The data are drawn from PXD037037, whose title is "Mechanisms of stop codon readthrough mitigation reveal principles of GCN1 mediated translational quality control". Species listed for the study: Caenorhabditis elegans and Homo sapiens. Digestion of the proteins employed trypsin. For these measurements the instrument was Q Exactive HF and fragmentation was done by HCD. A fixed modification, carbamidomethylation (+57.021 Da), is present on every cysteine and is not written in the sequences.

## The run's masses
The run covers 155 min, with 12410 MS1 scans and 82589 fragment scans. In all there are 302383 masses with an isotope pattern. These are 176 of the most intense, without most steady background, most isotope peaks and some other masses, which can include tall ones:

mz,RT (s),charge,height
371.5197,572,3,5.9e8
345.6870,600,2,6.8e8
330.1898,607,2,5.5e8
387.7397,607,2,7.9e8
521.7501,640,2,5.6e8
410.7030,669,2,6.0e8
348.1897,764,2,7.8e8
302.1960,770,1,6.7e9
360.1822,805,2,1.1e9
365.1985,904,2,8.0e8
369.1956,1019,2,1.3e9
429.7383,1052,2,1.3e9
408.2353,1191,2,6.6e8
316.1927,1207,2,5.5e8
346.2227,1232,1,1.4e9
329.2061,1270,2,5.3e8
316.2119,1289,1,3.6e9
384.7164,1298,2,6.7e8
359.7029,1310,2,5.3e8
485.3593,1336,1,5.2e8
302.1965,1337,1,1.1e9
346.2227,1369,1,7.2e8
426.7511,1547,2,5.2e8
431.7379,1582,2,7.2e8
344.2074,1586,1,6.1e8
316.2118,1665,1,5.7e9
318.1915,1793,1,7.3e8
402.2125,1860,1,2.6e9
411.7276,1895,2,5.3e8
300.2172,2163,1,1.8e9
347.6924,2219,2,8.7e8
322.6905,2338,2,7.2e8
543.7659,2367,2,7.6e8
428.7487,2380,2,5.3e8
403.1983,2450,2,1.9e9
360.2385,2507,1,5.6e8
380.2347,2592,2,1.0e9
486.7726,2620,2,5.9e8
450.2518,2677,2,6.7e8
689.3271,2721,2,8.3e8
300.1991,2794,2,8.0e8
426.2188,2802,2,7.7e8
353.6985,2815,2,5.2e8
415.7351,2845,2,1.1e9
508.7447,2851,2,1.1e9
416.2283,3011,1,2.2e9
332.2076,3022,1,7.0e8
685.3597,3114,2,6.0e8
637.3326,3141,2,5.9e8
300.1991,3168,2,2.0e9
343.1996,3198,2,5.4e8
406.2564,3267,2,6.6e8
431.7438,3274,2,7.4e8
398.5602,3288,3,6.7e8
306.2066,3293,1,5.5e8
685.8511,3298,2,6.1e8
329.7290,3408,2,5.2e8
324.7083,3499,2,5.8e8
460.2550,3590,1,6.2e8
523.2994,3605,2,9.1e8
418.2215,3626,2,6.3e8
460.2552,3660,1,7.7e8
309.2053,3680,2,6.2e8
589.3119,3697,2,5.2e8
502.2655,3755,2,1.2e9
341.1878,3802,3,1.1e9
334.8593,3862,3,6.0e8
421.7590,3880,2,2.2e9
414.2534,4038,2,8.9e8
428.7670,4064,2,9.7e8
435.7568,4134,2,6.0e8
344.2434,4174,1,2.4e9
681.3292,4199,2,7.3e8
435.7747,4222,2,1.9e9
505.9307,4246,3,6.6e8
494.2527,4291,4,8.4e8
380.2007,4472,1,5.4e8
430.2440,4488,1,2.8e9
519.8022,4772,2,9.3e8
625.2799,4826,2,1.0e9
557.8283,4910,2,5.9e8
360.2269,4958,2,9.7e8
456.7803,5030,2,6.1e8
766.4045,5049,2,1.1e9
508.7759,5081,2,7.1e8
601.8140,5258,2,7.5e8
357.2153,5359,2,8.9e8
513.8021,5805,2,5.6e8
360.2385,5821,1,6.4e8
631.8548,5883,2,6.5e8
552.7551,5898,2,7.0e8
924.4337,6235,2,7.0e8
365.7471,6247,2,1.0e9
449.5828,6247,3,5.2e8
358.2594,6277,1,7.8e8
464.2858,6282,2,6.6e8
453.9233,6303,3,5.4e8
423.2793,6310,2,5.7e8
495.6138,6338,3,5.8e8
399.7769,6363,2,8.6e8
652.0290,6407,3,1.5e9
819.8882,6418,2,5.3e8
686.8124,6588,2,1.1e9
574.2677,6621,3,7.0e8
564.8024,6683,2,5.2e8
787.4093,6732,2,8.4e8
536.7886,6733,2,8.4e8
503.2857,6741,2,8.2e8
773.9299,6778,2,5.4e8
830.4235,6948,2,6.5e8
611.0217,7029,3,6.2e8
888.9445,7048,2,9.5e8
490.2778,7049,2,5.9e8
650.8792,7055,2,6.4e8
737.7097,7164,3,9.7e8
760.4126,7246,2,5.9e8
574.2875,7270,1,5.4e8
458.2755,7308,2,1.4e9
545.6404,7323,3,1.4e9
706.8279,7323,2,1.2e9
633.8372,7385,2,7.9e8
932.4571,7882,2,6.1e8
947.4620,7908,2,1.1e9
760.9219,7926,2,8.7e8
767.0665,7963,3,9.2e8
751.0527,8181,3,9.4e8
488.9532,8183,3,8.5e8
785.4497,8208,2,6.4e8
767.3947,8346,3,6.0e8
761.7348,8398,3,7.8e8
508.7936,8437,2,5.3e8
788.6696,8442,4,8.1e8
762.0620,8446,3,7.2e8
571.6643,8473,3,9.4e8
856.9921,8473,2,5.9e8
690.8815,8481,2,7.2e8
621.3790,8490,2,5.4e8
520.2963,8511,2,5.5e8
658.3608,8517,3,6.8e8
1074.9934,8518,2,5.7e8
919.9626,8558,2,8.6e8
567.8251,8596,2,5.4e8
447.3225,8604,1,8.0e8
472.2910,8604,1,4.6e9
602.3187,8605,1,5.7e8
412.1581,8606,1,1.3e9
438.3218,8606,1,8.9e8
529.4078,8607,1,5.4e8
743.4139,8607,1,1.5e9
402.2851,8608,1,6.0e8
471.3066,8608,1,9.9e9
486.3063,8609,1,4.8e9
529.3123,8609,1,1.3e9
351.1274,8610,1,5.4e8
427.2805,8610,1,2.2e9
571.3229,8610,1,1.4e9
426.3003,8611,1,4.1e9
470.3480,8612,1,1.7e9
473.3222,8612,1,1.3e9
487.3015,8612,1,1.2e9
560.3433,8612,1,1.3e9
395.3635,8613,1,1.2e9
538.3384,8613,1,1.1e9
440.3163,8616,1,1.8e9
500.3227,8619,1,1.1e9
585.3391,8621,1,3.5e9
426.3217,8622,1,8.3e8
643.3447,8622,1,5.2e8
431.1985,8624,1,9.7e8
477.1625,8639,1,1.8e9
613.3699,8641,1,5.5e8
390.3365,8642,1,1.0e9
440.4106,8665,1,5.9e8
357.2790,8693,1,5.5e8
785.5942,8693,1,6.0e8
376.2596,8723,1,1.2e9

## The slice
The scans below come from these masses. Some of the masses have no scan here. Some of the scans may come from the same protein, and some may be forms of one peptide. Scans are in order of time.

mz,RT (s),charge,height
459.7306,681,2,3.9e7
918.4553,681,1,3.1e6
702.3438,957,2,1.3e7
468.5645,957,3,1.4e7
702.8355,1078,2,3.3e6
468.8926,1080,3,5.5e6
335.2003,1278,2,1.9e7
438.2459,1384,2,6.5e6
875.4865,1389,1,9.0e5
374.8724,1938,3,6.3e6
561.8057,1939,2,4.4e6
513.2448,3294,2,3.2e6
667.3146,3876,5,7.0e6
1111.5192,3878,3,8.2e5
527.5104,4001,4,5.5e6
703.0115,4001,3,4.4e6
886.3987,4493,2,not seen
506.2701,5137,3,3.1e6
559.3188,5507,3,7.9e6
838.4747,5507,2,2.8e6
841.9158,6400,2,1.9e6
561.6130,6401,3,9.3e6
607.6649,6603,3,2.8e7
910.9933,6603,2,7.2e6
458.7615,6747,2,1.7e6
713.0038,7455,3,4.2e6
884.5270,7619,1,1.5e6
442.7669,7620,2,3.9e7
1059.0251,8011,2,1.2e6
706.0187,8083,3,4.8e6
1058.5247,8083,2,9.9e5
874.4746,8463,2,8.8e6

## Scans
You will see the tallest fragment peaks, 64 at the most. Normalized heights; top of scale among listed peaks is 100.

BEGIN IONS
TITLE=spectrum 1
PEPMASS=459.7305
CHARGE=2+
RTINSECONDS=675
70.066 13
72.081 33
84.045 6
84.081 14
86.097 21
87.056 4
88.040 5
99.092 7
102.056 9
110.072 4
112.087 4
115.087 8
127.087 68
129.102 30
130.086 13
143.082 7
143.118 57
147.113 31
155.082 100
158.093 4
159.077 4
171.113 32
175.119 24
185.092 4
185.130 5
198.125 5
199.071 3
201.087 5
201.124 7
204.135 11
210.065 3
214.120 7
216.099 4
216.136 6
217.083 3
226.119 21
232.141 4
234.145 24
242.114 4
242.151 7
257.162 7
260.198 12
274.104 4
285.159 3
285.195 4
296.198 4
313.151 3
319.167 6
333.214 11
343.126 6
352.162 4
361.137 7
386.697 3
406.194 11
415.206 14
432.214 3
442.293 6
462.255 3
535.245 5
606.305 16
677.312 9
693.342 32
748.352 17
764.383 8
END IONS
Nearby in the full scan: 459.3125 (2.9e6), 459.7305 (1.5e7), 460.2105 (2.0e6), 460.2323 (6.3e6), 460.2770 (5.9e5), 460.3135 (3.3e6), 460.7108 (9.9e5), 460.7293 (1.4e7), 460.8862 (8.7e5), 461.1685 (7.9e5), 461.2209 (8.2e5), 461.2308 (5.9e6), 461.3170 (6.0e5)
Best candidate: AVAAAESDGK
Probability: 99%
Peak annotations: 72.08 -> Imm-V, 84.05 -> Imm-E-H2O, 84.08 -> Imm-K-NH3, 88.04 -> Imm-D, 102.06 -> Imm-E, 129.10 -> y(1)-H2O, 130.09 -> y(1)-NH3, 143.12 -> a(2), 147.11 -> y(1), 171.11 -> b(2), 204.14 -> y(2), 214.12 -> internal-AAA, 242.15 -> b(3), 319.17 -> y(3), 406.19 -> y(4), 415.21 -> y(9)-H2O²⁺, 535.25 -> y(5), 677.31 -> y(7), 748.35 -> y(8)

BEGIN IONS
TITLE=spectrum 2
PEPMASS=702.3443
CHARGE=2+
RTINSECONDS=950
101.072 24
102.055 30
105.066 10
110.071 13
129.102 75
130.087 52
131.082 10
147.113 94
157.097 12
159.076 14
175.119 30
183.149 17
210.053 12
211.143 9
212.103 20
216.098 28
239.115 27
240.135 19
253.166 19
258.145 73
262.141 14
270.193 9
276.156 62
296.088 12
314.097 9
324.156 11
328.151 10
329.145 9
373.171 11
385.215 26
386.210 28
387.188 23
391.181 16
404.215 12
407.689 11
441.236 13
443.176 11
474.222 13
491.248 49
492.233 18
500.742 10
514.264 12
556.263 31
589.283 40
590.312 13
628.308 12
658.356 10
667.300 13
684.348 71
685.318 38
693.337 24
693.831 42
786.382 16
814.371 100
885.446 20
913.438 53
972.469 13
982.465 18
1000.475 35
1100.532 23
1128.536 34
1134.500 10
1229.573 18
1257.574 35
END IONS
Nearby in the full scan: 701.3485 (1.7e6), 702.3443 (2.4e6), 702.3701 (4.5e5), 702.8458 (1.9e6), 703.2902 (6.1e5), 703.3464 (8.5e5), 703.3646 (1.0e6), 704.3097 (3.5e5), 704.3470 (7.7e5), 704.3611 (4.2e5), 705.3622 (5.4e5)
Best candidate: IRDENGEVSQEK
Probability: 99%
Peak annotations: 101.07 -> Imm-Q, 102.06 -> Imm-E, 129.10 -> y(1)-H2O, 130.09 -> y(1)-NH3, 147.11 -> y(1), 216.10 -> internal-SQ, 253.17 -> b(2)-NH3, 258.15 -> y(2)-H2O, 270.19 -> b(2), 276.16 -> y(2), 373.17 -> internal-GEVS, 385.22 -> b(3), 386.21 -> y(3)-H2O, 387.19 -> y(3)-NH3, 404.22 -> y(3), 407.69 -> b(7)²⁺, 474.22 -> y(4)-NH3, 491.25 -> y(4), 492.23 -> b(9)-NH3²⁺, 500.74 -> b(9)²⁺, 514.26 -> b(4), 556.26 -> b(10)-NH3²⁺, 590.31 -> y(5), 628.31 -> b(5), 693.34 -> parent-H2O²⁺, 693.83 -> parent-NH3²⁺, 786.38 -> a(7), 814.37 -> b(7), 885.45 -> a(8), 913.44 -> b(8), 982.47 -> b(9)-H2O, 1000.48 -> b(9), 1100.53 -> a(10), 1128.54 -> b(10), 1134.50 -> y(10), 1229.57 -> a(11), 1257.57 -> b(11)

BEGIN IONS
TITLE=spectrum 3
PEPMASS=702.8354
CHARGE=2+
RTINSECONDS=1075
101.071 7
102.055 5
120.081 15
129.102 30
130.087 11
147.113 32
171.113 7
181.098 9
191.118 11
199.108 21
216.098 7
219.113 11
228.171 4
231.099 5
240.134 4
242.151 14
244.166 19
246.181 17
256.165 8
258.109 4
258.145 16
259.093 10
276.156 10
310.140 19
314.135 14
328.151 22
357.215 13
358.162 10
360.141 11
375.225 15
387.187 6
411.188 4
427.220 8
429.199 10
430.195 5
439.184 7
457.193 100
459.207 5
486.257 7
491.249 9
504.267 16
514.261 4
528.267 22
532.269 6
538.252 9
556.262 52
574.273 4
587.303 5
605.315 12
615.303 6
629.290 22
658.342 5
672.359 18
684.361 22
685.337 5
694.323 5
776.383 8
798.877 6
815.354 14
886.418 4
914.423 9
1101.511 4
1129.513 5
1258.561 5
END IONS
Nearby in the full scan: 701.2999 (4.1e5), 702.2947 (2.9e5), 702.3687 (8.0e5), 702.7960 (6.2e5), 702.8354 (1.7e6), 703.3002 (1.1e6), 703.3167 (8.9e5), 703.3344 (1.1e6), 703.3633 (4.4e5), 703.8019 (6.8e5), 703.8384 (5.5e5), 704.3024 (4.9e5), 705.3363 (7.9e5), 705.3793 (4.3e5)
Against scan 2, this peptide measures about 0.98 Da heavier. The peaks in common include that scan's b(4), y(1), y(2) and y(4). Shifted by that mass: that scan's b(5) to 629.29, b(7) to 815.35, b(8) to 914.42, b(10) to 1129.51, b(11) to 1258.56.
Best candidate: IRDEN[+0.9840]GEVSQEK
Probability: 99%
Peak annotations: 101.07 -> Imm-Q, 102.06 -> Imm-E, 129.10 -> y(1)-H2O, 130.09 -> y(1)-NH3, 147.11 -> y(1), 258.15 -> y(2)-H2O, 276.16 -> y(2), 387.19 -> y(3)-NH3, 491.25 -> y(4), 514.26 -> b(4), 629.29 -> b(5), 694.32 -> parent-NH3²⁺, 776.38 -> y(7), 815.35 -> b(7), 914.42 -> b(8), 1129.51 -> b(10), 1258.56 -> b(11)

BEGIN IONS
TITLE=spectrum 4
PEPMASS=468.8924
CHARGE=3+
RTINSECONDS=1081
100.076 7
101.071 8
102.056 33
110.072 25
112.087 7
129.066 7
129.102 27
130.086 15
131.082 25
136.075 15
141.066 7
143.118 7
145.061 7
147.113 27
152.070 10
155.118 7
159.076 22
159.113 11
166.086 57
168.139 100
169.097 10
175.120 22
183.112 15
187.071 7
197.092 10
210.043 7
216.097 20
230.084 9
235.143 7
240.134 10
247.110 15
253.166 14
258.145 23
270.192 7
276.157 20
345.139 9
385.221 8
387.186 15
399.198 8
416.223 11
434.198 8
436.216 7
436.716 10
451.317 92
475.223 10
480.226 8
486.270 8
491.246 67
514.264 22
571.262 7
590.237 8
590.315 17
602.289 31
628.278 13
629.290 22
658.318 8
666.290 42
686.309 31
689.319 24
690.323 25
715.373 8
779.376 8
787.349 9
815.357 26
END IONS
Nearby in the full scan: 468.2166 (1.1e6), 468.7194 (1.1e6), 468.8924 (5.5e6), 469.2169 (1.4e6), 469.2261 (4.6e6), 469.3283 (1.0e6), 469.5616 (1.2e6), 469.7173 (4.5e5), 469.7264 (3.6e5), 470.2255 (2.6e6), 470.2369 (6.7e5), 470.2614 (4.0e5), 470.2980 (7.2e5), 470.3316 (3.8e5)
The same neutral mass as scan 3, at another charge and at about the same time. The peaks in common include scan 3's b(4), b(5), b(7), y(1), y(2) and y(4).
Best candidate: IRDEN[+0.9840]GEVSQEK
Probability: 99%
Peak annotations: 101.07 -> Imm-Q, 102.06 -> Imm-E, 112.09 -> Imm-R-NH3, 129.10 -> y(1)-H2O, 130.09 -> y(1)-NH3, 147.11 -> y(1), 253.17 -> b(2)-NH3, 258.15 -> y(2)-H2O, 270.19 -> b(2), 276.16 -> y(2), 345.14 -> internal-SQE, 385.22 -> b(3), 387.19 -> y(3)-NH3, 486.27 -> a(4), 491.25 -> y(4), 514.26 -> b(4), 590.32 -> y(5), 629.29 -> b(5), 658.32 -> a(6), 686.31 -> b(6), 815.36 -> b(7)

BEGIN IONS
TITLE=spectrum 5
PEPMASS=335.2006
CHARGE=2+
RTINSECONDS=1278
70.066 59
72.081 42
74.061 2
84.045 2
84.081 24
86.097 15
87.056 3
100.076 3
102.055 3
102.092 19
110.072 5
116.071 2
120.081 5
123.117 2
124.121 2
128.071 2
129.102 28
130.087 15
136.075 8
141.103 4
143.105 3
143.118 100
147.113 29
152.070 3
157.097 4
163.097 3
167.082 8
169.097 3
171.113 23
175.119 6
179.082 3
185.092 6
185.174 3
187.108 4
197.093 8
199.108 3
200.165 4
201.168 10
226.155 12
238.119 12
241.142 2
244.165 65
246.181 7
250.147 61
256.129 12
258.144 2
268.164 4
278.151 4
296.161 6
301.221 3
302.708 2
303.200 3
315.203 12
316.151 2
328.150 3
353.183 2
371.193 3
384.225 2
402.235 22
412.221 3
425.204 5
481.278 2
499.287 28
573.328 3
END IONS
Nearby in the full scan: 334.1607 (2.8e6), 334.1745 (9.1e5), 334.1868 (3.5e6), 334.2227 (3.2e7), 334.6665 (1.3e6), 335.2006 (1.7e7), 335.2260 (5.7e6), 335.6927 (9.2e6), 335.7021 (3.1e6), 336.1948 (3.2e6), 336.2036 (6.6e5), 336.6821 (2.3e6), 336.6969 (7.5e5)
Best candidate: AVPSAPK
Probability: 85%
Close rivals: none of these (15%)
Peak annotations: 70.07 -> Imm-P, 72.08 -> Imm-V, 84.08 -> Imm-K-NH3, 129.10 -> y(1)-H2O, 130.09 -> y(1)-NH3, 141.10 -> internal-AP-CO, 143.12 -> a(2), 147.11 -> y(1), 157.10 -> internal-PS-CO, 167.08 -> internal-PS-H2O, 169.10 -> internal-AP, 171.11 -> b(2), 185.09 -> internal-PS, 226.16 -> y(2)-H2O, 238.12 -> internal-PSA-H2O, 241.14 -> y(5)-H2O²⁺, 244.17 -> y(2), 250.15 -> y(5)²⁺, 256.13 -> internal-PSA, 268.16 -> b(3), 315.20 -> y(3), 353.18 -> internal-PSAP, 384.23 -> y(4)-H2O, 402.24 -> y(4), 481.28 -> y(5)-H2O, 499.29 -> y(5)

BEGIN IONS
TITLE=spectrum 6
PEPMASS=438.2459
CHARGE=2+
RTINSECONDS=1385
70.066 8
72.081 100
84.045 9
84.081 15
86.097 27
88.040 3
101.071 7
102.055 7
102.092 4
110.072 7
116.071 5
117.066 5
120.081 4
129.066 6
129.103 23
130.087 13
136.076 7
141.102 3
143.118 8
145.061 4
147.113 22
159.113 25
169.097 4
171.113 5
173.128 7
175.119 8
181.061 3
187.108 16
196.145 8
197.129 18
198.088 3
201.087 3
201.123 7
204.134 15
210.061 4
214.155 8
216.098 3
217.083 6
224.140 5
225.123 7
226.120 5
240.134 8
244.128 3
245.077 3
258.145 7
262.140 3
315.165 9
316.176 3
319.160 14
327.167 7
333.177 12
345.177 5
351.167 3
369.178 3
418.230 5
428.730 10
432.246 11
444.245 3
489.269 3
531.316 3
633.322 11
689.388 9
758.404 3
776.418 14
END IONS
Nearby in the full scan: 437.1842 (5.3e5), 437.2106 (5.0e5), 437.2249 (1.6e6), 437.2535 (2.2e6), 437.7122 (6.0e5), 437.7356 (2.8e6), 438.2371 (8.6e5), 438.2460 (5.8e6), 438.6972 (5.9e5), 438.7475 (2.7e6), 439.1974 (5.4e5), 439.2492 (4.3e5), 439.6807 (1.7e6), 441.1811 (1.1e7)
Best candidate: VSGTVVEGK
Probability: 99%
Peak annotations: 72.08 -> Imm-V, 84.05 -> Imm-E-H2O, 84.08 -> Imm-K-NH3, 102.06 -> Imm-E, 117.07 -> internal-SG-CO, 129.10 -> y(1)-H2O, 130.09 -> y(1)-NH3, 145.06 -> internal-SG, 147.11 -> y(1), 159.11 -> a(2), 169.10 -> b(2)-H2O, 173.13 -> internal-TV-CO, 187.11 -> b(2), 201.12 -> internal-TV, 204.13 -> y(2), 226.12 -> b(3)-H2O, 240.13 -> internal-GTV-H2O, 244.13 -> b(3), 258.15 -> internal-GTV, 315.17 -> y(3)-H2O, 327.17 -> b(4)-H2O, 333.18 -> y(3), 345.18 -> b(4), 432.25 -> y(4), 444.25 -> b(5), 531.32 -> y(5), 689.39 -> y(7), 758.40 -> y(8)-H2O, 776.42 -> y(8)

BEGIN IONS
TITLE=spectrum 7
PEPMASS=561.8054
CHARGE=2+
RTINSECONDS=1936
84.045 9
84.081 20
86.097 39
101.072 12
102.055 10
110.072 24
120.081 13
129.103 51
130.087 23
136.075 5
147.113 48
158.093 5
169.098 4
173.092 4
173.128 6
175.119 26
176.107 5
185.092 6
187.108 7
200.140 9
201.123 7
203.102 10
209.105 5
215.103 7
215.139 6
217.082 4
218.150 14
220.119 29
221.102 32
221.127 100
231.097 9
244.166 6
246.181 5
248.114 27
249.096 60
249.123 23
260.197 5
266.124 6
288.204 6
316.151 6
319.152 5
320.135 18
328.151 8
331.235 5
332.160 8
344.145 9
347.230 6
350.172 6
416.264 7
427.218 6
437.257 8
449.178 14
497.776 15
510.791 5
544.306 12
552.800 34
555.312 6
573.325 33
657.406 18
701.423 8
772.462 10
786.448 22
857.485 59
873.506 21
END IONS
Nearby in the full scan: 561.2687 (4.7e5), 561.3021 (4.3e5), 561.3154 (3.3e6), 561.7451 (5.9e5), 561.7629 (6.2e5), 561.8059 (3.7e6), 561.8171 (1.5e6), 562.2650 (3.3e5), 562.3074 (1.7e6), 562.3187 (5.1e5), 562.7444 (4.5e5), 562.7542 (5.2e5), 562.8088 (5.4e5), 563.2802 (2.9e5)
Best candidate: QHAELQQLR
Probability: 99%
Peak annotations: 84.05 -> Imm-E-H2O, 86.10 -> Imm-L/I, 101.07 -> a(1), 102.06 -> Imm-E, 110.07 -> Imm-H, 158.09 -> y(1)-NH3, 175.12 -> y(1), 248.11 -> b(2)-H2O, 249.10 -> b(2)-NH3, 266.12 -> b(2), 288.20 -> y(2), 319.15 -> b(3)-H2O, 320.14 -> b(3)-NH3, 416.26 -> y(3), 449.18 -> b(4)-NH3, 497.78 -> y(8)²⁺, 552.80 -> parent-H2O²⁺, 657.41 -> y(5), 786.45 -> y(6), 857.49 -> y(7)

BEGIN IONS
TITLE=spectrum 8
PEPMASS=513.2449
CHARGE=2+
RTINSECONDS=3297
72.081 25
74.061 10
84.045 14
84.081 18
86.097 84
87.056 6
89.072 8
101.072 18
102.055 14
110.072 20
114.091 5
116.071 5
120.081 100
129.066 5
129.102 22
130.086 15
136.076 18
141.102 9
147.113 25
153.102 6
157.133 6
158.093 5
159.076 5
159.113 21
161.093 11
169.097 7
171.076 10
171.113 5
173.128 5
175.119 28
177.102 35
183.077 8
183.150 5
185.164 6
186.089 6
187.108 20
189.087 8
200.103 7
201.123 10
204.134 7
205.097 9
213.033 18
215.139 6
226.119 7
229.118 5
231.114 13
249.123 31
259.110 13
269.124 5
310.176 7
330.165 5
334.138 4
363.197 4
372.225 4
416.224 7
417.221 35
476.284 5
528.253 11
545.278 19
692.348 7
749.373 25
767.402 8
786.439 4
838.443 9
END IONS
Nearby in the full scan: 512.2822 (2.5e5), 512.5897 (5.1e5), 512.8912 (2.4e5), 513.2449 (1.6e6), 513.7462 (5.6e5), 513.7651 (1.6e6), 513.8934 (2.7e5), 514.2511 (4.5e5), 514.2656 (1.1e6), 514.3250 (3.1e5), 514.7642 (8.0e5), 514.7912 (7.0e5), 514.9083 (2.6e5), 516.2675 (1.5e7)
Best candidate: EFGFQGGQR
Probability: 99%
Peak annotations: 84.05 -> Imm-E-H2O, 101.07 -> Imm-Q, 102.06 -> a(1), 120.08 -> Imm-F, 158.09 -> y(1)-NH3, 175.12 -> y(1), 249.12 -> a(2), 259.11 -> b(2)-H2O, 334.14 -> b(3), 417.22 -> y(4), 528.25 -> y(5)-NH3, 545.28 -> y(5), 692.35 -> y(6), 749.37 -> y(7)

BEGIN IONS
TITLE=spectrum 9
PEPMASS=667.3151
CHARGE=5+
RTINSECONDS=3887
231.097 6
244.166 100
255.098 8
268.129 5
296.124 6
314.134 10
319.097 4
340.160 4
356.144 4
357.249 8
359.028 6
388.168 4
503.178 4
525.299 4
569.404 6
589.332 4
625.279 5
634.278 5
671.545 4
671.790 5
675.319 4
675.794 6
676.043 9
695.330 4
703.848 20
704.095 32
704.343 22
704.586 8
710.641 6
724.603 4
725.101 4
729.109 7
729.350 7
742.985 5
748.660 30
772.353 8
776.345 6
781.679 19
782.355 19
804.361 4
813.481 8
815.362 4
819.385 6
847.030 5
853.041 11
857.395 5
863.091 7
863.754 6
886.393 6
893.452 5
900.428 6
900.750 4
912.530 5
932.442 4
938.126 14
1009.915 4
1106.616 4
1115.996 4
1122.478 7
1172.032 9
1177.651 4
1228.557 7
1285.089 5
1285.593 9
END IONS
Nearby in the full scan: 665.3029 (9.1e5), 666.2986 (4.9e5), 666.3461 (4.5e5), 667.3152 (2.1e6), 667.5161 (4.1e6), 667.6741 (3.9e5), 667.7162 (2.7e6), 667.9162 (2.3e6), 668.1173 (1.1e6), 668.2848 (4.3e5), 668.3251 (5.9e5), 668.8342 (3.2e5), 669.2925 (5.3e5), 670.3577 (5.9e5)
Best candidate: [+42.0106]-M[+15.9949]ETTPQNEHNEHQQQQHAGHVEDVLLPK
Probability: 90%
Peak annotations: 244.17 -> y(2), 255.10 -> b(2)-CH4SO, 319.10 -> b(2), 340.16 -> internal-PQN, 356.14 -> b(3)-CH4SO, 357.25 -> y(3), 503.18 -> b(4)-H2O, 525.30 -> y(9)²⁺, 569.40 -> y(5), 589.33 -> y(11)²⁺, 742.99 -> b(18)³⁺, 813.48 -> y(7), 863.09 -> y(22)³⁺, 912.53 -> y(8), 938.13 -> y(24)³⁺, 1009.92 -> b(16)²⁺, 1106.62 -> y(10), 1177.65 -> y(11), 1285.59 -> y(22)-NH3²⁺

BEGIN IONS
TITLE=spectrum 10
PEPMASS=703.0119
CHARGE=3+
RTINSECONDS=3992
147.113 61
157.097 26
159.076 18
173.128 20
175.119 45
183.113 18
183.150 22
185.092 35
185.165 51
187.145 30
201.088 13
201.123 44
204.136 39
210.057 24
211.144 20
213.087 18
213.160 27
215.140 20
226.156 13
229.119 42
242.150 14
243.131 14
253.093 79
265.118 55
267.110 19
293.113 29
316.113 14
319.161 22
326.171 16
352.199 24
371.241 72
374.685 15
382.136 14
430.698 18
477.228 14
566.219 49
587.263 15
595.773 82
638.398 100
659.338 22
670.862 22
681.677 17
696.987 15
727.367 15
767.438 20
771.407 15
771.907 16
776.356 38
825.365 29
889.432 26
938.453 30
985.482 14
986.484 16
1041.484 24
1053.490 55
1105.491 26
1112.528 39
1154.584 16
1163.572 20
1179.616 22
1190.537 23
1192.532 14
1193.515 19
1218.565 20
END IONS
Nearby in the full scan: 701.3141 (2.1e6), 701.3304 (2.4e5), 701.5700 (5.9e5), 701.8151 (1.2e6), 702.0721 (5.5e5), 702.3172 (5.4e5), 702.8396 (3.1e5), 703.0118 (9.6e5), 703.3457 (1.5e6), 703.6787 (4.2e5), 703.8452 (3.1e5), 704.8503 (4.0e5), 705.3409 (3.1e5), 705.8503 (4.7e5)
Best candidate: SPEHDPIILSGTHVM[+15.9949]EGSGK
Probability: 90%
Peak annotations: 147.11 -> y(1), 157.10 -> a(2), 185.09 -> b(2), 204.14 -> y(2), 326.17 -> internal-DPI, 382.14 -> internal-EHD, 430.70 -> y(8)²⁺, 477.23 -> y(5), 566.22 -> b(5), 659.34 -> y(7)-CH4SO, 681.68 -> parent-CH4SO³⁺, 771.41 -> y(15)²⁺, 771.91 -> y(15)²⁺ iso1, 776.36 -> b(7), 889.43 -> b(8), 1105.49 -> y(11), 1154.58 -> y(12)-CH4SO, 1218.57 -> y(12)

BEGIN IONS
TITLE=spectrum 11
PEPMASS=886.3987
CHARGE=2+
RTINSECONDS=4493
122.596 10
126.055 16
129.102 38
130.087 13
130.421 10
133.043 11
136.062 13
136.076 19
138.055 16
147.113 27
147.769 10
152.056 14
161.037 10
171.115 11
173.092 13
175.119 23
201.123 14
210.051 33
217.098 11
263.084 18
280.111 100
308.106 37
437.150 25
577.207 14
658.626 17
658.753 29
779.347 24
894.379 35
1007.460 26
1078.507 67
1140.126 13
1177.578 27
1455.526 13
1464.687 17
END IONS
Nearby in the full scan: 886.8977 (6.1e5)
Best candidate: CFEGTVALDSNDQTSK
Probability: 99%
Peak annotations: 129.10 -> y(1)-H2O, 130.09 -> y(1)-NH3, 133.04 -> a(1), 147.11 -> y(1), 201.12 -> internal-TV, 280.11 -> a(2), 308.11 -> b(2), 437.15 -> b(3), 577.21 -> b(5)-H2O, 779.35 -> y(7), 894.38 -> y(8), 1007.46 -> y(9), 1078.51 -> y(10), 1177.58 -> y(11), 1464.69 -> y(14)

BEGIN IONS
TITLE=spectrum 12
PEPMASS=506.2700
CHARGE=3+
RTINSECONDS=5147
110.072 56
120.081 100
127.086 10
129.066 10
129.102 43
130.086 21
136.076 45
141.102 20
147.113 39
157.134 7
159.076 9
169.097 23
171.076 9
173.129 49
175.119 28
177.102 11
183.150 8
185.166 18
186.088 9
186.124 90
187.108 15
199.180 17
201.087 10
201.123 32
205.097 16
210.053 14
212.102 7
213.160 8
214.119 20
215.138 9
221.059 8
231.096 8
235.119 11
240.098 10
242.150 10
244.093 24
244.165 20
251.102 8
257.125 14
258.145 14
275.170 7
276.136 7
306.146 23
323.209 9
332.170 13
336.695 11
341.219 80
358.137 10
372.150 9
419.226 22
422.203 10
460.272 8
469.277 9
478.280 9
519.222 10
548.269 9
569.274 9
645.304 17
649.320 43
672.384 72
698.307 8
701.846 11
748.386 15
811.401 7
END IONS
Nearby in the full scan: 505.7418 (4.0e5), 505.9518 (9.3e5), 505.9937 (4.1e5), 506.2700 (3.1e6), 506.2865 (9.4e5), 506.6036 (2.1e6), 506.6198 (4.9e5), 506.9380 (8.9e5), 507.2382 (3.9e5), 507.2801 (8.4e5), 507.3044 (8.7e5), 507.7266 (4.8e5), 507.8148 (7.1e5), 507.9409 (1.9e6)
Best candidate: NVFGANEIPPHPPK
Probability: 90%
Peak annotations: 110.07 -> Imm-H, 120.08 -> Imm-F, 129.10 -> y(1)-H2O, 130.09 -> y(1)-NH3, 147.11 -> y(1), 186.12 -> a(2), 214.12 -> b(2), 244.17 -> y(2), 276.14 -> internal-FGA, 323.21 -> y(3)-H2O, 332.17 -> internal-PPH, 336.70 -> y(6)²⁺, 341.22 -> y(3), 372.15 -> internal-GANE, 478.28 -> y(4), 672.38 -> y(6)

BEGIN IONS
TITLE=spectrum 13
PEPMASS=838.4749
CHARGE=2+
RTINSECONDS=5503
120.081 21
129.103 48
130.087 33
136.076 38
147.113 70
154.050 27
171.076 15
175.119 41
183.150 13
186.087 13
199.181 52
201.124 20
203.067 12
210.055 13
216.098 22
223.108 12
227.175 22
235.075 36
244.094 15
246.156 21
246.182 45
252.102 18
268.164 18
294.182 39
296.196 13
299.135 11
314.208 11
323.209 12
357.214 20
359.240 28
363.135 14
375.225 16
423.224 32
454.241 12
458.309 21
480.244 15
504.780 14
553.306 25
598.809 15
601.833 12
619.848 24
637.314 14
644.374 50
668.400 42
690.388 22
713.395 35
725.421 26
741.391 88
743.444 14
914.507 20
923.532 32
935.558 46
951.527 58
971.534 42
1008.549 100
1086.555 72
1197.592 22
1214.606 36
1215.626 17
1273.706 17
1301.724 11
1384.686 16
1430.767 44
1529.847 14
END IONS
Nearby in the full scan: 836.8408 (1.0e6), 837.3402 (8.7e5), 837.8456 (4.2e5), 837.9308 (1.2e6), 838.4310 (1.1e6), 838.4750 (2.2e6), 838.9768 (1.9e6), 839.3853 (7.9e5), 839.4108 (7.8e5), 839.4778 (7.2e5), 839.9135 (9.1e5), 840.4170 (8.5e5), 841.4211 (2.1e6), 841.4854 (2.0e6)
Best candidate: RAPESTVPIGPPVEVK
Probability: 99%
Peak annotations: 129.10 -> y(1)-H2O, 130.09 -> y(1)-NH3, 147.11 -> y(1), 246.18 -> y(2), 268.16 -> internal-PIG, 294.18 -> internal-PPV, 357.21 -> y(3)-H2O, 375.23 -> y(3), 423.22 -> internal-PPVE, 454.24 -> b(4), 504.78 -> b(10)²⁺, 553.31 -> b(11)²⁺, 601.83 -> b(12)²⁺, 668.40 -> y(6), 713.40 -> a(7), 725.42 -> y(7), 741.39 -> b(7), 923.53 -> a(9), 935.56 -> y(9), 951.53 -> b(9), 1008.55 -> b(10), 1301.72 -> b(13), 1430.77 -> b(14), 1529.85 -> b(15)

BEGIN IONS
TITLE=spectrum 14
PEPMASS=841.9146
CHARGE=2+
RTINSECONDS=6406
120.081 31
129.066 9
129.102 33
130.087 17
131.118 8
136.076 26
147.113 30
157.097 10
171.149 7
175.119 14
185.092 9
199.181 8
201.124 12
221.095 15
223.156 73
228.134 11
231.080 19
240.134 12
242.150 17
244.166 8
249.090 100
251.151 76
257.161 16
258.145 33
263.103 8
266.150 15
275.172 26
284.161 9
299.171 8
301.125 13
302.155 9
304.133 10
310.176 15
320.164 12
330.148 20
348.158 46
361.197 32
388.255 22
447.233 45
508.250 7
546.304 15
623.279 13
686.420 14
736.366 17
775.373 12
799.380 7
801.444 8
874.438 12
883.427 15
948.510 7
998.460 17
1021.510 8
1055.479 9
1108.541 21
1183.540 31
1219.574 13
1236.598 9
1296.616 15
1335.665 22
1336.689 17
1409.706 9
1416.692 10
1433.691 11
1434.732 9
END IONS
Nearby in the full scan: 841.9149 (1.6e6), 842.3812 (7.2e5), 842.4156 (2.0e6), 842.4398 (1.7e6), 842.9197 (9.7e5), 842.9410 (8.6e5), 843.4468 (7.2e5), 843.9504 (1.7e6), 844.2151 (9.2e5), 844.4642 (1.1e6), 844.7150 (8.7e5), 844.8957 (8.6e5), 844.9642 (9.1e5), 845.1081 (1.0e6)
Best candidate: M[+15.9949]TVVQSFVNDVHYK
Probability: 99%
Peak annotations: 120.08 -> Imm-F, 129.10 -> y(1)-H2O, 130.09 -> y(1)-NH3, 136.08 -> Imm-Y, 147.11 -> y(1), 185.09 -> b(2)-CH4SO, 201.12 -> internal-TV, 221.10 -> a(2), 228.13 -> internal-VQ, 231.08 -> b(2)-H2O, 249.09 -> b(2), 284.16 -> b(3)-CH4SO, 310.18 -> y(2), 320.16 -> a(3), 330.15 -> b(3)-H2O, 348.16 -> b(3), 546.30 -> y(4), 775.37 -> y(6), 874.44 -> y(7), 1021.51 -> y(8), 1108.54 -> y(9), 1219.57 -> b(11)-NH3, 1236.60 -> b(11), 1335.67 -> y(11), 1434.73 -> y(12)
Probable second peptide in the scan: HLQEDLFDGQIIQK/2 at m/z 842.44, with 251.15 -> b(2), 275.17 -> y(2), 388.26 -> y(3), 508.25 -> b(4), 623.28 -> b(5), 686.42 -> y(6), 736.37 -> b(6), 801.44 -> y(7), 883.43 -> b(7), 948.51 -> y(8), 998.46 -> b(8), 1055.48 -> b(9), 1183.54 -> b(10), 1296.62 -> b(11), 1409.71 -> b(12)

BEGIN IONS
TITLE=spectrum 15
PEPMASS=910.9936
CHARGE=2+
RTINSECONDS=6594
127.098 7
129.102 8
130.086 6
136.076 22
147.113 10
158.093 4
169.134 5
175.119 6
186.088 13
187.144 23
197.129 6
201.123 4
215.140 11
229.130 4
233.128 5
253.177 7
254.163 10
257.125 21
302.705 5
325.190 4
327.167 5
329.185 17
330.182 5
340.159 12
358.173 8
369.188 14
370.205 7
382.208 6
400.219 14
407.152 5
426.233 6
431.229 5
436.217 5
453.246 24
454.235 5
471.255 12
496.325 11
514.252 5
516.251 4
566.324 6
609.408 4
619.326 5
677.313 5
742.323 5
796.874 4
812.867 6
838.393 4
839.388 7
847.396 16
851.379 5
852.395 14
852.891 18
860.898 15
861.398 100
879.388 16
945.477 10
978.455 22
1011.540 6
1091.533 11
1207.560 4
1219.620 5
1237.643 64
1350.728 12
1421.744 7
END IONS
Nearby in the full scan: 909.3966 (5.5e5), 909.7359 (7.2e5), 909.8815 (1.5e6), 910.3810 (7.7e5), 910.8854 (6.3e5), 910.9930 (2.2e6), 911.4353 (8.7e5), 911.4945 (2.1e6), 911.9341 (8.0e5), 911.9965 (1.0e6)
Best candidate: TINAALPEGESELHVLK
Probability: 99%
Peak annotations: 129.10 -> y(1)-H2O, 130.09 -> y(1)-NH3, 147.11 -> y(1), 187.14 -> a(2), 197.13 -> b(2)-H2O, 215.14 -> b(2), 257.13 -> internal-NAA, 329.19 -> b(3), 382.21 -> b(4)-H2O, 400.22 -> b(4), 453.25 -> b(5)-H2O, 454.24 -> b(5)-NH3, 471.26 -> b(5), 496.33 -> y(4), 566.32 -> b(6)-H2O, 609.41 -> y(5), 619.33 -> y(11)²⁺, 1011.54 -> y(9), 1219.62 -> y(11)-H2O, 1237.64 -> y(11), 1350.73 -> y(12)

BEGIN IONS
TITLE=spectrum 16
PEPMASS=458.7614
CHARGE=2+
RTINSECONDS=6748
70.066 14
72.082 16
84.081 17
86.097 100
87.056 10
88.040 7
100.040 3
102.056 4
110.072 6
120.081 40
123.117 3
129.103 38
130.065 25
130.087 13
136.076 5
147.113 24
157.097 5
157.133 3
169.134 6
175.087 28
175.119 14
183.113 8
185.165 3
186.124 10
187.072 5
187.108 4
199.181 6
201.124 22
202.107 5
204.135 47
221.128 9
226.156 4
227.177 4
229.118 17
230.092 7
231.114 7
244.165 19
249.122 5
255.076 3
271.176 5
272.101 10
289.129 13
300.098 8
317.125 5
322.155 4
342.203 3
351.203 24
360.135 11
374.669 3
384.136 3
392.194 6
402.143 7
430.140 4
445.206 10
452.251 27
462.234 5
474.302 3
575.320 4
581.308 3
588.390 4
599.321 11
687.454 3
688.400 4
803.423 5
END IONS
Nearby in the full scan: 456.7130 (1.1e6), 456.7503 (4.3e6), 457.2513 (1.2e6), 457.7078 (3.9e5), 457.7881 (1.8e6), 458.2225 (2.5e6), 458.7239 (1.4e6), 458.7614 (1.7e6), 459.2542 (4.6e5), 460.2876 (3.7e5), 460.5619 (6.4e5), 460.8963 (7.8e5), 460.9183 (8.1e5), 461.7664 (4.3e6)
Best candidate: LDLIW[+31.9898]PK
Probability: 90%
Peak annotations: 70.07 -> Imm-P, 84.08 -> Imm-K-NH3, 86.10 -> Imm-L/I, 88.04 -> Imm-D, 129.10 -> y(1)-H2O, 130.09 -> y(1)-NH3, 147.11 -> y(1), 201.12 -> a(2), 226.16 -> y(2)-H2O, 229.12 -> b(2), 244.17 -> y(2), 342.20 -> b(3), 445.21 -> y(3)-NH3, 462.23 -> y(3), 575.32 -> y(4), 688.40 -> y(5), 803.42 -> y(6)

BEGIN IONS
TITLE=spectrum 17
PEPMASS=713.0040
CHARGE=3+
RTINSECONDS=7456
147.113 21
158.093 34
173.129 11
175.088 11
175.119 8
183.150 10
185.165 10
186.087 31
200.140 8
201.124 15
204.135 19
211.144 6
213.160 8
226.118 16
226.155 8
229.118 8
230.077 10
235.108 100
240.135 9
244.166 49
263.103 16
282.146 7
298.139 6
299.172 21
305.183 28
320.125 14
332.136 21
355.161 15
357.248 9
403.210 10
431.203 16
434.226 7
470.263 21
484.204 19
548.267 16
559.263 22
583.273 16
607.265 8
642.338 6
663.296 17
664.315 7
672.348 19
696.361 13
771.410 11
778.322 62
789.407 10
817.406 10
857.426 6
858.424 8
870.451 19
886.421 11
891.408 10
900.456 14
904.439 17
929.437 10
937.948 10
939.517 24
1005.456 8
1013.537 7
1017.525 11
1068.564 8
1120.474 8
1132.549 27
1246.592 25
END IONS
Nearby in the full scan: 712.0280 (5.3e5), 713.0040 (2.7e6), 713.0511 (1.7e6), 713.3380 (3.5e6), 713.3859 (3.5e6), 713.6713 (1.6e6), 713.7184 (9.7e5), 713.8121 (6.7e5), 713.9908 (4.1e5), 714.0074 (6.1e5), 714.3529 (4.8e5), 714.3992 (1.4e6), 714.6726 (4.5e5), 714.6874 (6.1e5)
Best candidate: DFGMRPISLDNIDDNETGK
Probability: 99%
Peak annotations: 147.11 -> y(1), 173.13 -> internal-IS-CO, 183.15 -> internal-PI-CO, 201.12 -> internal-IS, 204.14 -> y(2), 211.14 -> internal-PI, 229.12 -> internal-LD, 230.08 -> internal-DN, 235.11 -> a(2), 263.10 -> b(2), 305.18 -> y(3), 320.13 -> b(3), 434.23 -> y(4), 548.27 -> y(5), 607.27 -> b(5), 663.30 -> y(6), 778.32 -> y(7), 789.41 -> a(7), 817.41 -> b(7), 886.42 -> b(8)-H2O, 891.41 -> y(8), 904.44 -> b(8), 929.44 -> y(17)-NH3²⁺, 937.95 -> y(17)²⁺, 1005.46 -> y(9), 1017.53 -> b(9), 1120.47 -> y(10), 1132.55 -> b(10), 1246.59 -> b(11)

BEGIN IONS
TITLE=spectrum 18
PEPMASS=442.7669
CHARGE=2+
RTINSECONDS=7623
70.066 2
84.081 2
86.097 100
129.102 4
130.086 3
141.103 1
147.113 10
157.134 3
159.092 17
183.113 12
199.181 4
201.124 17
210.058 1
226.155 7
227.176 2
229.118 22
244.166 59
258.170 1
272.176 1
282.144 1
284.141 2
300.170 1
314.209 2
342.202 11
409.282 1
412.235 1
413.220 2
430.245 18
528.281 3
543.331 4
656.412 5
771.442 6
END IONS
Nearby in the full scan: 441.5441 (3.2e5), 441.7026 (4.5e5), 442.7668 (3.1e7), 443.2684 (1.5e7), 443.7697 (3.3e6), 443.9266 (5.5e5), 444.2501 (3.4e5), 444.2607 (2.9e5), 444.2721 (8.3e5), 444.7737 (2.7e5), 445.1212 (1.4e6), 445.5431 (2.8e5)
Relative to scan 16, the neutral mass is about 31.99 Da lighter. Shared peaks include scan 16's b(2), b(3), y(1) and y(2). Shifted by that mass: scan 16's y(3) to 430.25, y(4) to 543.33, y(5) to 656.41, y(6) to 771.44.
Best candidate: LDLIWPK
Probability: 99%
Peak annotations: 70.07 -> Imm-P, 84.08 -> Imm-K-NH3, 86.10 -> Imm-L/I, 129.10 -> y(1)-H2O, 130.09 -> y(1)-NH3, 147.11 -> y(1), 159.09 -> Imm-W, 199.18 -> internal-LI-CO, 201.12 -> a(2), 226.16 -> y(2)-H2O, 227.18 -> internal-LI, 229.12 -> b(2), 244.17 -> y(2), 272.18 -> internal-IW-CO, 284.14 -> internal-WP, 300.17 -> internal-IW, 314.21 -> a(3), 342.20 -> b(3), 412.24 -> y(3)-H2O, 413.22 -> y(3)-NH3, 430.25 -> y(3), 528.28 -> internal-DLIW, 543.33 -> y(4), 656.41 -> y(5), 771.44 -> y(6)

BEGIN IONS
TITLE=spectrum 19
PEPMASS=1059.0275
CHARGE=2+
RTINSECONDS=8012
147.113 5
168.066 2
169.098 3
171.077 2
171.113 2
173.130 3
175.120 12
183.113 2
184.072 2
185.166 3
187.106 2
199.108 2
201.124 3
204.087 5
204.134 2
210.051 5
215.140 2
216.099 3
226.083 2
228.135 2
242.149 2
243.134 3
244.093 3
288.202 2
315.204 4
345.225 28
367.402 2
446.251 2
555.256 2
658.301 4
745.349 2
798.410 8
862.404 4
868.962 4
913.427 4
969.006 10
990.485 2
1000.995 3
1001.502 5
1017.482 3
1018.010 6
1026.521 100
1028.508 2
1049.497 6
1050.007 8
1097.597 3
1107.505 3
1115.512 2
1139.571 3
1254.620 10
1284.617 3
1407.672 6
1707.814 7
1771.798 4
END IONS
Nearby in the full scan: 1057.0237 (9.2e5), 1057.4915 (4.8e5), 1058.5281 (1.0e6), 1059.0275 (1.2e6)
Best candidate: DAENLVRDVIEPM[+15.9949]ASDGLR via the M+1 peak
Probability: 80%
Close rivals: DAENLVRDVIEP[+15.9949]MASDGLR via the M+1 peak (5%); none of these (15%)
Peak annotations, assuming the first: 175.12 -> y(1), 288.20 -> y(2), 345.23 -> y(3), 798.41 -> b(7), 862.40 -> y(8), 913.43 -> b(8), 969.01 -> y(18)-CH4SO²⁺, 1001.00 -> y(18)²⁺, 1001.50 -> y(18)²⁺ iso1, 1026.52 -> parent-CH4SO²⁺, 1049.50 -> parent-H2O²⁺, 1050.01 -> parent-NH3²⁺, 1254.62 -> b(11), 1707.81 -> b(16)-CH4SO, 1771.80 -> b(16)

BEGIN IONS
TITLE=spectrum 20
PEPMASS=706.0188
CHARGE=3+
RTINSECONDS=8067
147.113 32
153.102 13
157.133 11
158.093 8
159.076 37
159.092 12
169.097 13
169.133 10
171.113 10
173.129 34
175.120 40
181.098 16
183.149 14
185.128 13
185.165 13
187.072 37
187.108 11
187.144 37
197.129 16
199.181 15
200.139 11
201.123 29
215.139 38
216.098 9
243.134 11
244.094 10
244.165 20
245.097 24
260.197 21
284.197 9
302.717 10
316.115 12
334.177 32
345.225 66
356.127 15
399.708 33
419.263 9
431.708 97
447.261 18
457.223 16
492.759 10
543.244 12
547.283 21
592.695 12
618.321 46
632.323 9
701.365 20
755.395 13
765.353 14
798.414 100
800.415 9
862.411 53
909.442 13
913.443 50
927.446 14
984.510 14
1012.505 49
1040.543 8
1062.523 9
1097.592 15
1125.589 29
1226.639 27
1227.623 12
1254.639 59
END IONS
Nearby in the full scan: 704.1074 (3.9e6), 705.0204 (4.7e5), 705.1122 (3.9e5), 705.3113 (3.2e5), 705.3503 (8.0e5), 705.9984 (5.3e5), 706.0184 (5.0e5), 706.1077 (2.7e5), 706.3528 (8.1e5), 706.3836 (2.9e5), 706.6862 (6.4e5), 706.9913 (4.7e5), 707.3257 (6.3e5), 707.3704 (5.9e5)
Best candidate: DAENLVRDVIEPM[+15.9949]ASDGLR
Probability: 99%
Peak annotations: 158.09 -> y(1)-NH3, 159.08 -> a(2), 171.11 -> internal-GL, 175.12 -> y(1), 187.07 -> b(2), 215.14 -> internal-IE-CO, 216.10 -> internal-EN-CO, 243.13 -> internal-IE, 244.09 -> internal-EN, 245.10 -> internal-PM[+15.9949], 316.12 -> b(3), 345.23 -> y(3), 399.71 -> b(7)²⁺, 431.71 -> y(8)²⁺, 457.22 -> b(8)²⁺, 543.24 -> b(5), 547.28 -> y(5), 618.32 -> y(6), 765.35 -> y(7), 798.41 -> b(7), 862.41 -> y(8), 913.44 -> b(8), 984.51 -> a(9), 1012.51 -> b(9), 1040.54 -> y(10)-CH4SO, 1097.59 -> a(10), 1125.59 -> b(10), 1226.64 -> a(11), 1254.64 -> b(11)

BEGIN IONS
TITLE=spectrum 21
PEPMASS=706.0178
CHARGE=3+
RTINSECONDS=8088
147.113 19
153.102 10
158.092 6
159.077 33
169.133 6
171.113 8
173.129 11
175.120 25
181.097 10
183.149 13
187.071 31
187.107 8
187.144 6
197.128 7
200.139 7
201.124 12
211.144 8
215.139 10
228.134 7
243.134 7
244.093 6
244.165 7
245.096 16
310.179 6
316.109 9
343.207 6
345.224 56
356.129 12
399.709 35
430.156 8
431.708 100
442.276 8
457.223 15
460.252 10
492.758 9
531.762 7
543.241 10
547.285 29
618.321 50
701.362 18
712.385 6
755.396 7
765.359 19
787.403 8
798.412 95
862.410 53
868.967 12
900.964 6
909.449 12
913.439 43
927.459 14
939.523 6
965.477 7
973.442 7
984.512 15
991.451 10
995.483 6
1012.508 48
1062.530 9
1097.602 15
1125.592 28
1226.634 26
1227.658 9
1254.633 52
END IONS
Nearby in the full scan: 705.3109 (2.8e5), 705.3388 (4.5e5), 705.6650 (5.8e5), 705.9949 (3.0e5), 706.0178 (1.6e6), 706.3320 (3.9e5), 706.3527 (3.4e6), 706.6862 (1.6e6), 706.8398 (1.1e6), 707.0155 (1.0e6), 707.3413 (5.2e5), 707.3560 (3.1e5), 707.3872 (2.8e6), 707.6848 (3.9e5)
The same precursor as scan 20 and at about the same time. Shared peaks include scan 20's b(11), y(1), y(3), y(5), y(6), y(7), y(8) and y(8)²⁺.
Best candidate: DAENLVRDVIEPM[+15.9949]ASDGLR
Probability: 99%
Peak annotations: 158.09 -> y(1)-NH3, 159.08 -> a(2), 171.11 -> internal-GL, 175.12 -> y(1), 187.07 -> b(2), 200.14 -> internal-NL-CO, 215.14 -> internal-IE-CO, 228.13 -> internal-NL, 243.13 -> internal-IE, 244.09 -> internal-EN, 245.10 -> internal-PM[+15.9949], 345.22 -> y(3), 399.71 -> b(7)²⁺, 430.16 -> b(4), 431.71 -> y(8)²⁺, 457.22 -> b(8)²⁺, 460.25 -> y(4), 543.24 -> b(5), 547.29 -> y(5), 618.32 -> y(6), 701.36 -> y(7)-CH4SO, 765.36 -> y(7), 787.40 -> y(14)²⁺, 798.41 -> b(7), 862.41 -> y(8), 868.97 -> y(16)-CH4SO²⁺, 900.96 -> y(16)²⁺, 913.44 -> b(8), 927.46 -> y(9)-CH4SO, 973.44 -> y(9)-H2O, 984.51 -> a(9), 991.45 -> y(9), 995.48 -> b(9)-NH3, 1012.51 -> b(9), 1097.60 -> a(10), 1125.59 -> b(10), 1226.63 -> a(11), 1254.63 -> b(11)

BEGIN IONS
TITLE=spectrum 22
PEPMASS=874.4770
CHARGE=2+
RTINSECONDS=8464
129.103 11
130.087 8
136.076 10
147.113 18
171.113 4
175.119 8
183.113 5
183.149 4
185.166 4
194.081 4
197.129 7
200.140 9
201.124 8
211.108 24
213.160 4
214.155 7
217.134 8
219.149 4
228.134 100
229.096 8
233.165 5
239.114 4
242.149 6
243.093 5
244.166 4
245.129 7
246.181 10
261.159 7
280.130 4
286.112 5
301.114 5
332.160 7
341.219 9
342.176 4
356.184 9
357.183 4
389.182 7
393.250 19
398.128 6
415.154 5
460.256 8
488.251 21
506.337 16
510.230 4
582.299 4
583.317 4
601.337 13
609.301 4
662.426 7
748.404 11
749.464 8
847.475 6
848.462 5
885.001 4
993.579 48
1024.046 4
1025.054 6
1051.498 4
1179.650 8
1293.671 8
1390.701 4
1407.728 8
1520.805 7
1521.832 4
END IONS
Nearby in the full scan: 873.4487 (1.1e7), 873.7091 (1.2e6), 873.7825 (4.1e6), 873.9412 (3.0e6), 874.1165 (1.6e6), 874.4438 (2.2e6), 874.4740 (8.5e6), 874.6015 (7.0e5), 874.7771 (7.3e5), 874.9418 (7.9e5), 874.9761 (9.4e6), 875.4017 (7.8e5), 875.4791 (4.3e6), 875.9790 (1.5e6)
Best candidate: VQINNGEPFSGVIFVK
Probability: 99%
Peak annotations: 129.10 -> y(1)-H2O, 130.09 -> y(1)-NH3, 147.11 -> y(1), 185.17 -> internal-VI-CO, 200.14 -> a(2), 211.11 -> b(2)-NH3, 213.16 -> internal-VI, 214.16 -> internal-QI-CO, 217.13 -> internal-PF-CO, 228.13 -> b(2), 229.10 -> internal-NN, 233.17 -> internal-IF-CO, 242.15 -> internal-QI, 245.13 -> internal-PF, 246.18 -> y(2), 261.16 -> internal-IF, 301.11 -> internal-NGE, 332.16 -> internal-PFS, 341.22 -> b(3), 342.18 -> internal-INN, 389.18 -> internal-PFSG, 393.25 -> y(3), 488.25 -> internal-PFSGV, 506.34 -> y(4), 601.34 -> internal-PFSGVI, 609.30 -> b(6)-NH3, 662.43 -> y(6), 749.46 -> y(7), 993.58 -> y(9), 1179.65 -> y(11), 1390.70 -> y(13)-NH3, 1407.73 -> y(13), 1520.81 -> y(14)

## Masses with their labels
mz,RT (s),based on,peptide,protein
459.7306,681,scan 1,AVAAAESDGK,mca-3
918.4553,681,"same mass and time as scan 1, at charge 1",AVAAAESDGK,mca-3
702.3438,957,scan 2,IRDENGEVSQEK,mca-3
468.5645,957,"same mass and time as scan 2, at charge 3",IRDENGEVSQEK,mca-3
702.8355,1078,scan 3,IRDEN[+0.9840]GEVSQEK,mca-3
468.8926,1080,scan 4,IRDEN[+0.9840]GEVSQEK,mca-3
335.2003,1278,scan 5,AVPSAPK,Activin_recp domain-containing protein (Q7YZG3)
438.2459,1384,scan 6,VSGTVVEGK,noah-1
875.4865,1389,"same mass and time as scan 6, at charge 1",VSGTVVEGK,noah-1
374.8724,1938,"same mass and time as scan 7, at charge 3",QHAELQQLR,atln-1
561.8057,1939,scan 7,QHAELQQLR,atln-1
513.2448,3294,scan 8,EFGFQGGQR,atln-1
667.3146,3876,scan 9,[+42.0106]-M[+15.9949]ETTPQNEHNEHQQQQHAGHVEDVLLPK,atln-1
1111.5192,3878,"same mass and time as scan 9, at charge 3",[+42.0106]-M[+15.9949]ETTPQNEHNEHQQQQHAGHVEDVLLPK,atln-1
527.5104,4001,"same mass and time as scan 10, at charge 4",SPEHDPIILSGTHVM[+15.9949]EGSGK,mca-3
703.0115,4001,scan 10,SPEHDPIILSGTHVM[+15.9949]EGSGK,mca-3
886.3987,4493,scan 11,CFEGTVALDSNDQTSK,Activin_recp domain-containing protein (Q7YZG3)
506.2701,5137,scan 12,NVFGANEIPPHPPK,mca-3
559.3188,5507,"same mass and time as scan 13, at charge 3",RAPESTVPIGPPVEVK,noah-1
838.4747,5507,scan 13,RAPESTVPIGPPVEVK,noah-1
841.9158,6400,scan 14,M[+15.9949]TVVQSFVNDVHYK,mca-3
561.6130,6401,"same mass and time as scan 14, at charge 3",M[+15.9949]TVVQSFVNDVHYK,mca-3
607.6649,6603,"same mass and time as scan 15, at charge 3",TINAALPEGESELHVLK,noah-1
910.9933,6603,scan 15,TINAALPEGESELHVLK,noah-1
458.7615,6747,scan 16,LDLIW[+31.9898]PK,mca-3
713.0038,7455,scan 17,DFGMRPISLDNIDDNETGK,noah-1
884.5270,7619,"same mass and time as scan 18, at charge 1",LDLIWPK,mca-3
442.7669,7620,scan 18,LDLIWPK,mca-3
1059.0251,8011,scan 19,DAENLVRDVIEPM[+15.9949]ASDGLR via the M+1 peak (site uncertain),mca-3
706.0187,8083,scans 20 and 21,DAENLVRDVIEPM[+15.9949]ASDGLR,mca-3
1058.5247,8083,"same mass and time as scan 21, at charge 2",DAENLVRDVIEPM[+15.9949]ASDGLR,mca-3
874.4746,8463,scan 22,VQINNGEPFSGVIFVK,noah-1

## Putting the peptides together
- Scans 1, 2, 3, 4, 10, 12, 14, 16, 18, 19, 20 and 21: 7 peptides of Calcium-transporting ATPase (mca-3, Q95XP6). These scans cover residues 60-73, 223-242, 308-317, 442-455, 585-603 and 711-729 of its 1160 residues.
- Scans 5 and 11: 2 peptides of Activin_recp domain-containing protein (CELE_Y4C6B.7, Q7YZG3). These scans cover residues 22-37 and 118-124 of its 162 residues.
- Scans 6, 13, 15, 17 and 22: 5 peptides of NOmpA Homolog (Drosophila nompA: no mechanoreceptor potential A) (noah-1, Q8T3B7). These scans cover residues 398-414, 585-593, 617-632, 647-662 and 687-705 of its 1052 residues.
- Scans 7, 8 and 9: 3 peptides of GB1/RHD3-type G domain-containing protein (atln-1, Q9BMU4). These scans cover residues 1-28, 237-245 and 257-265 of its 573 residues.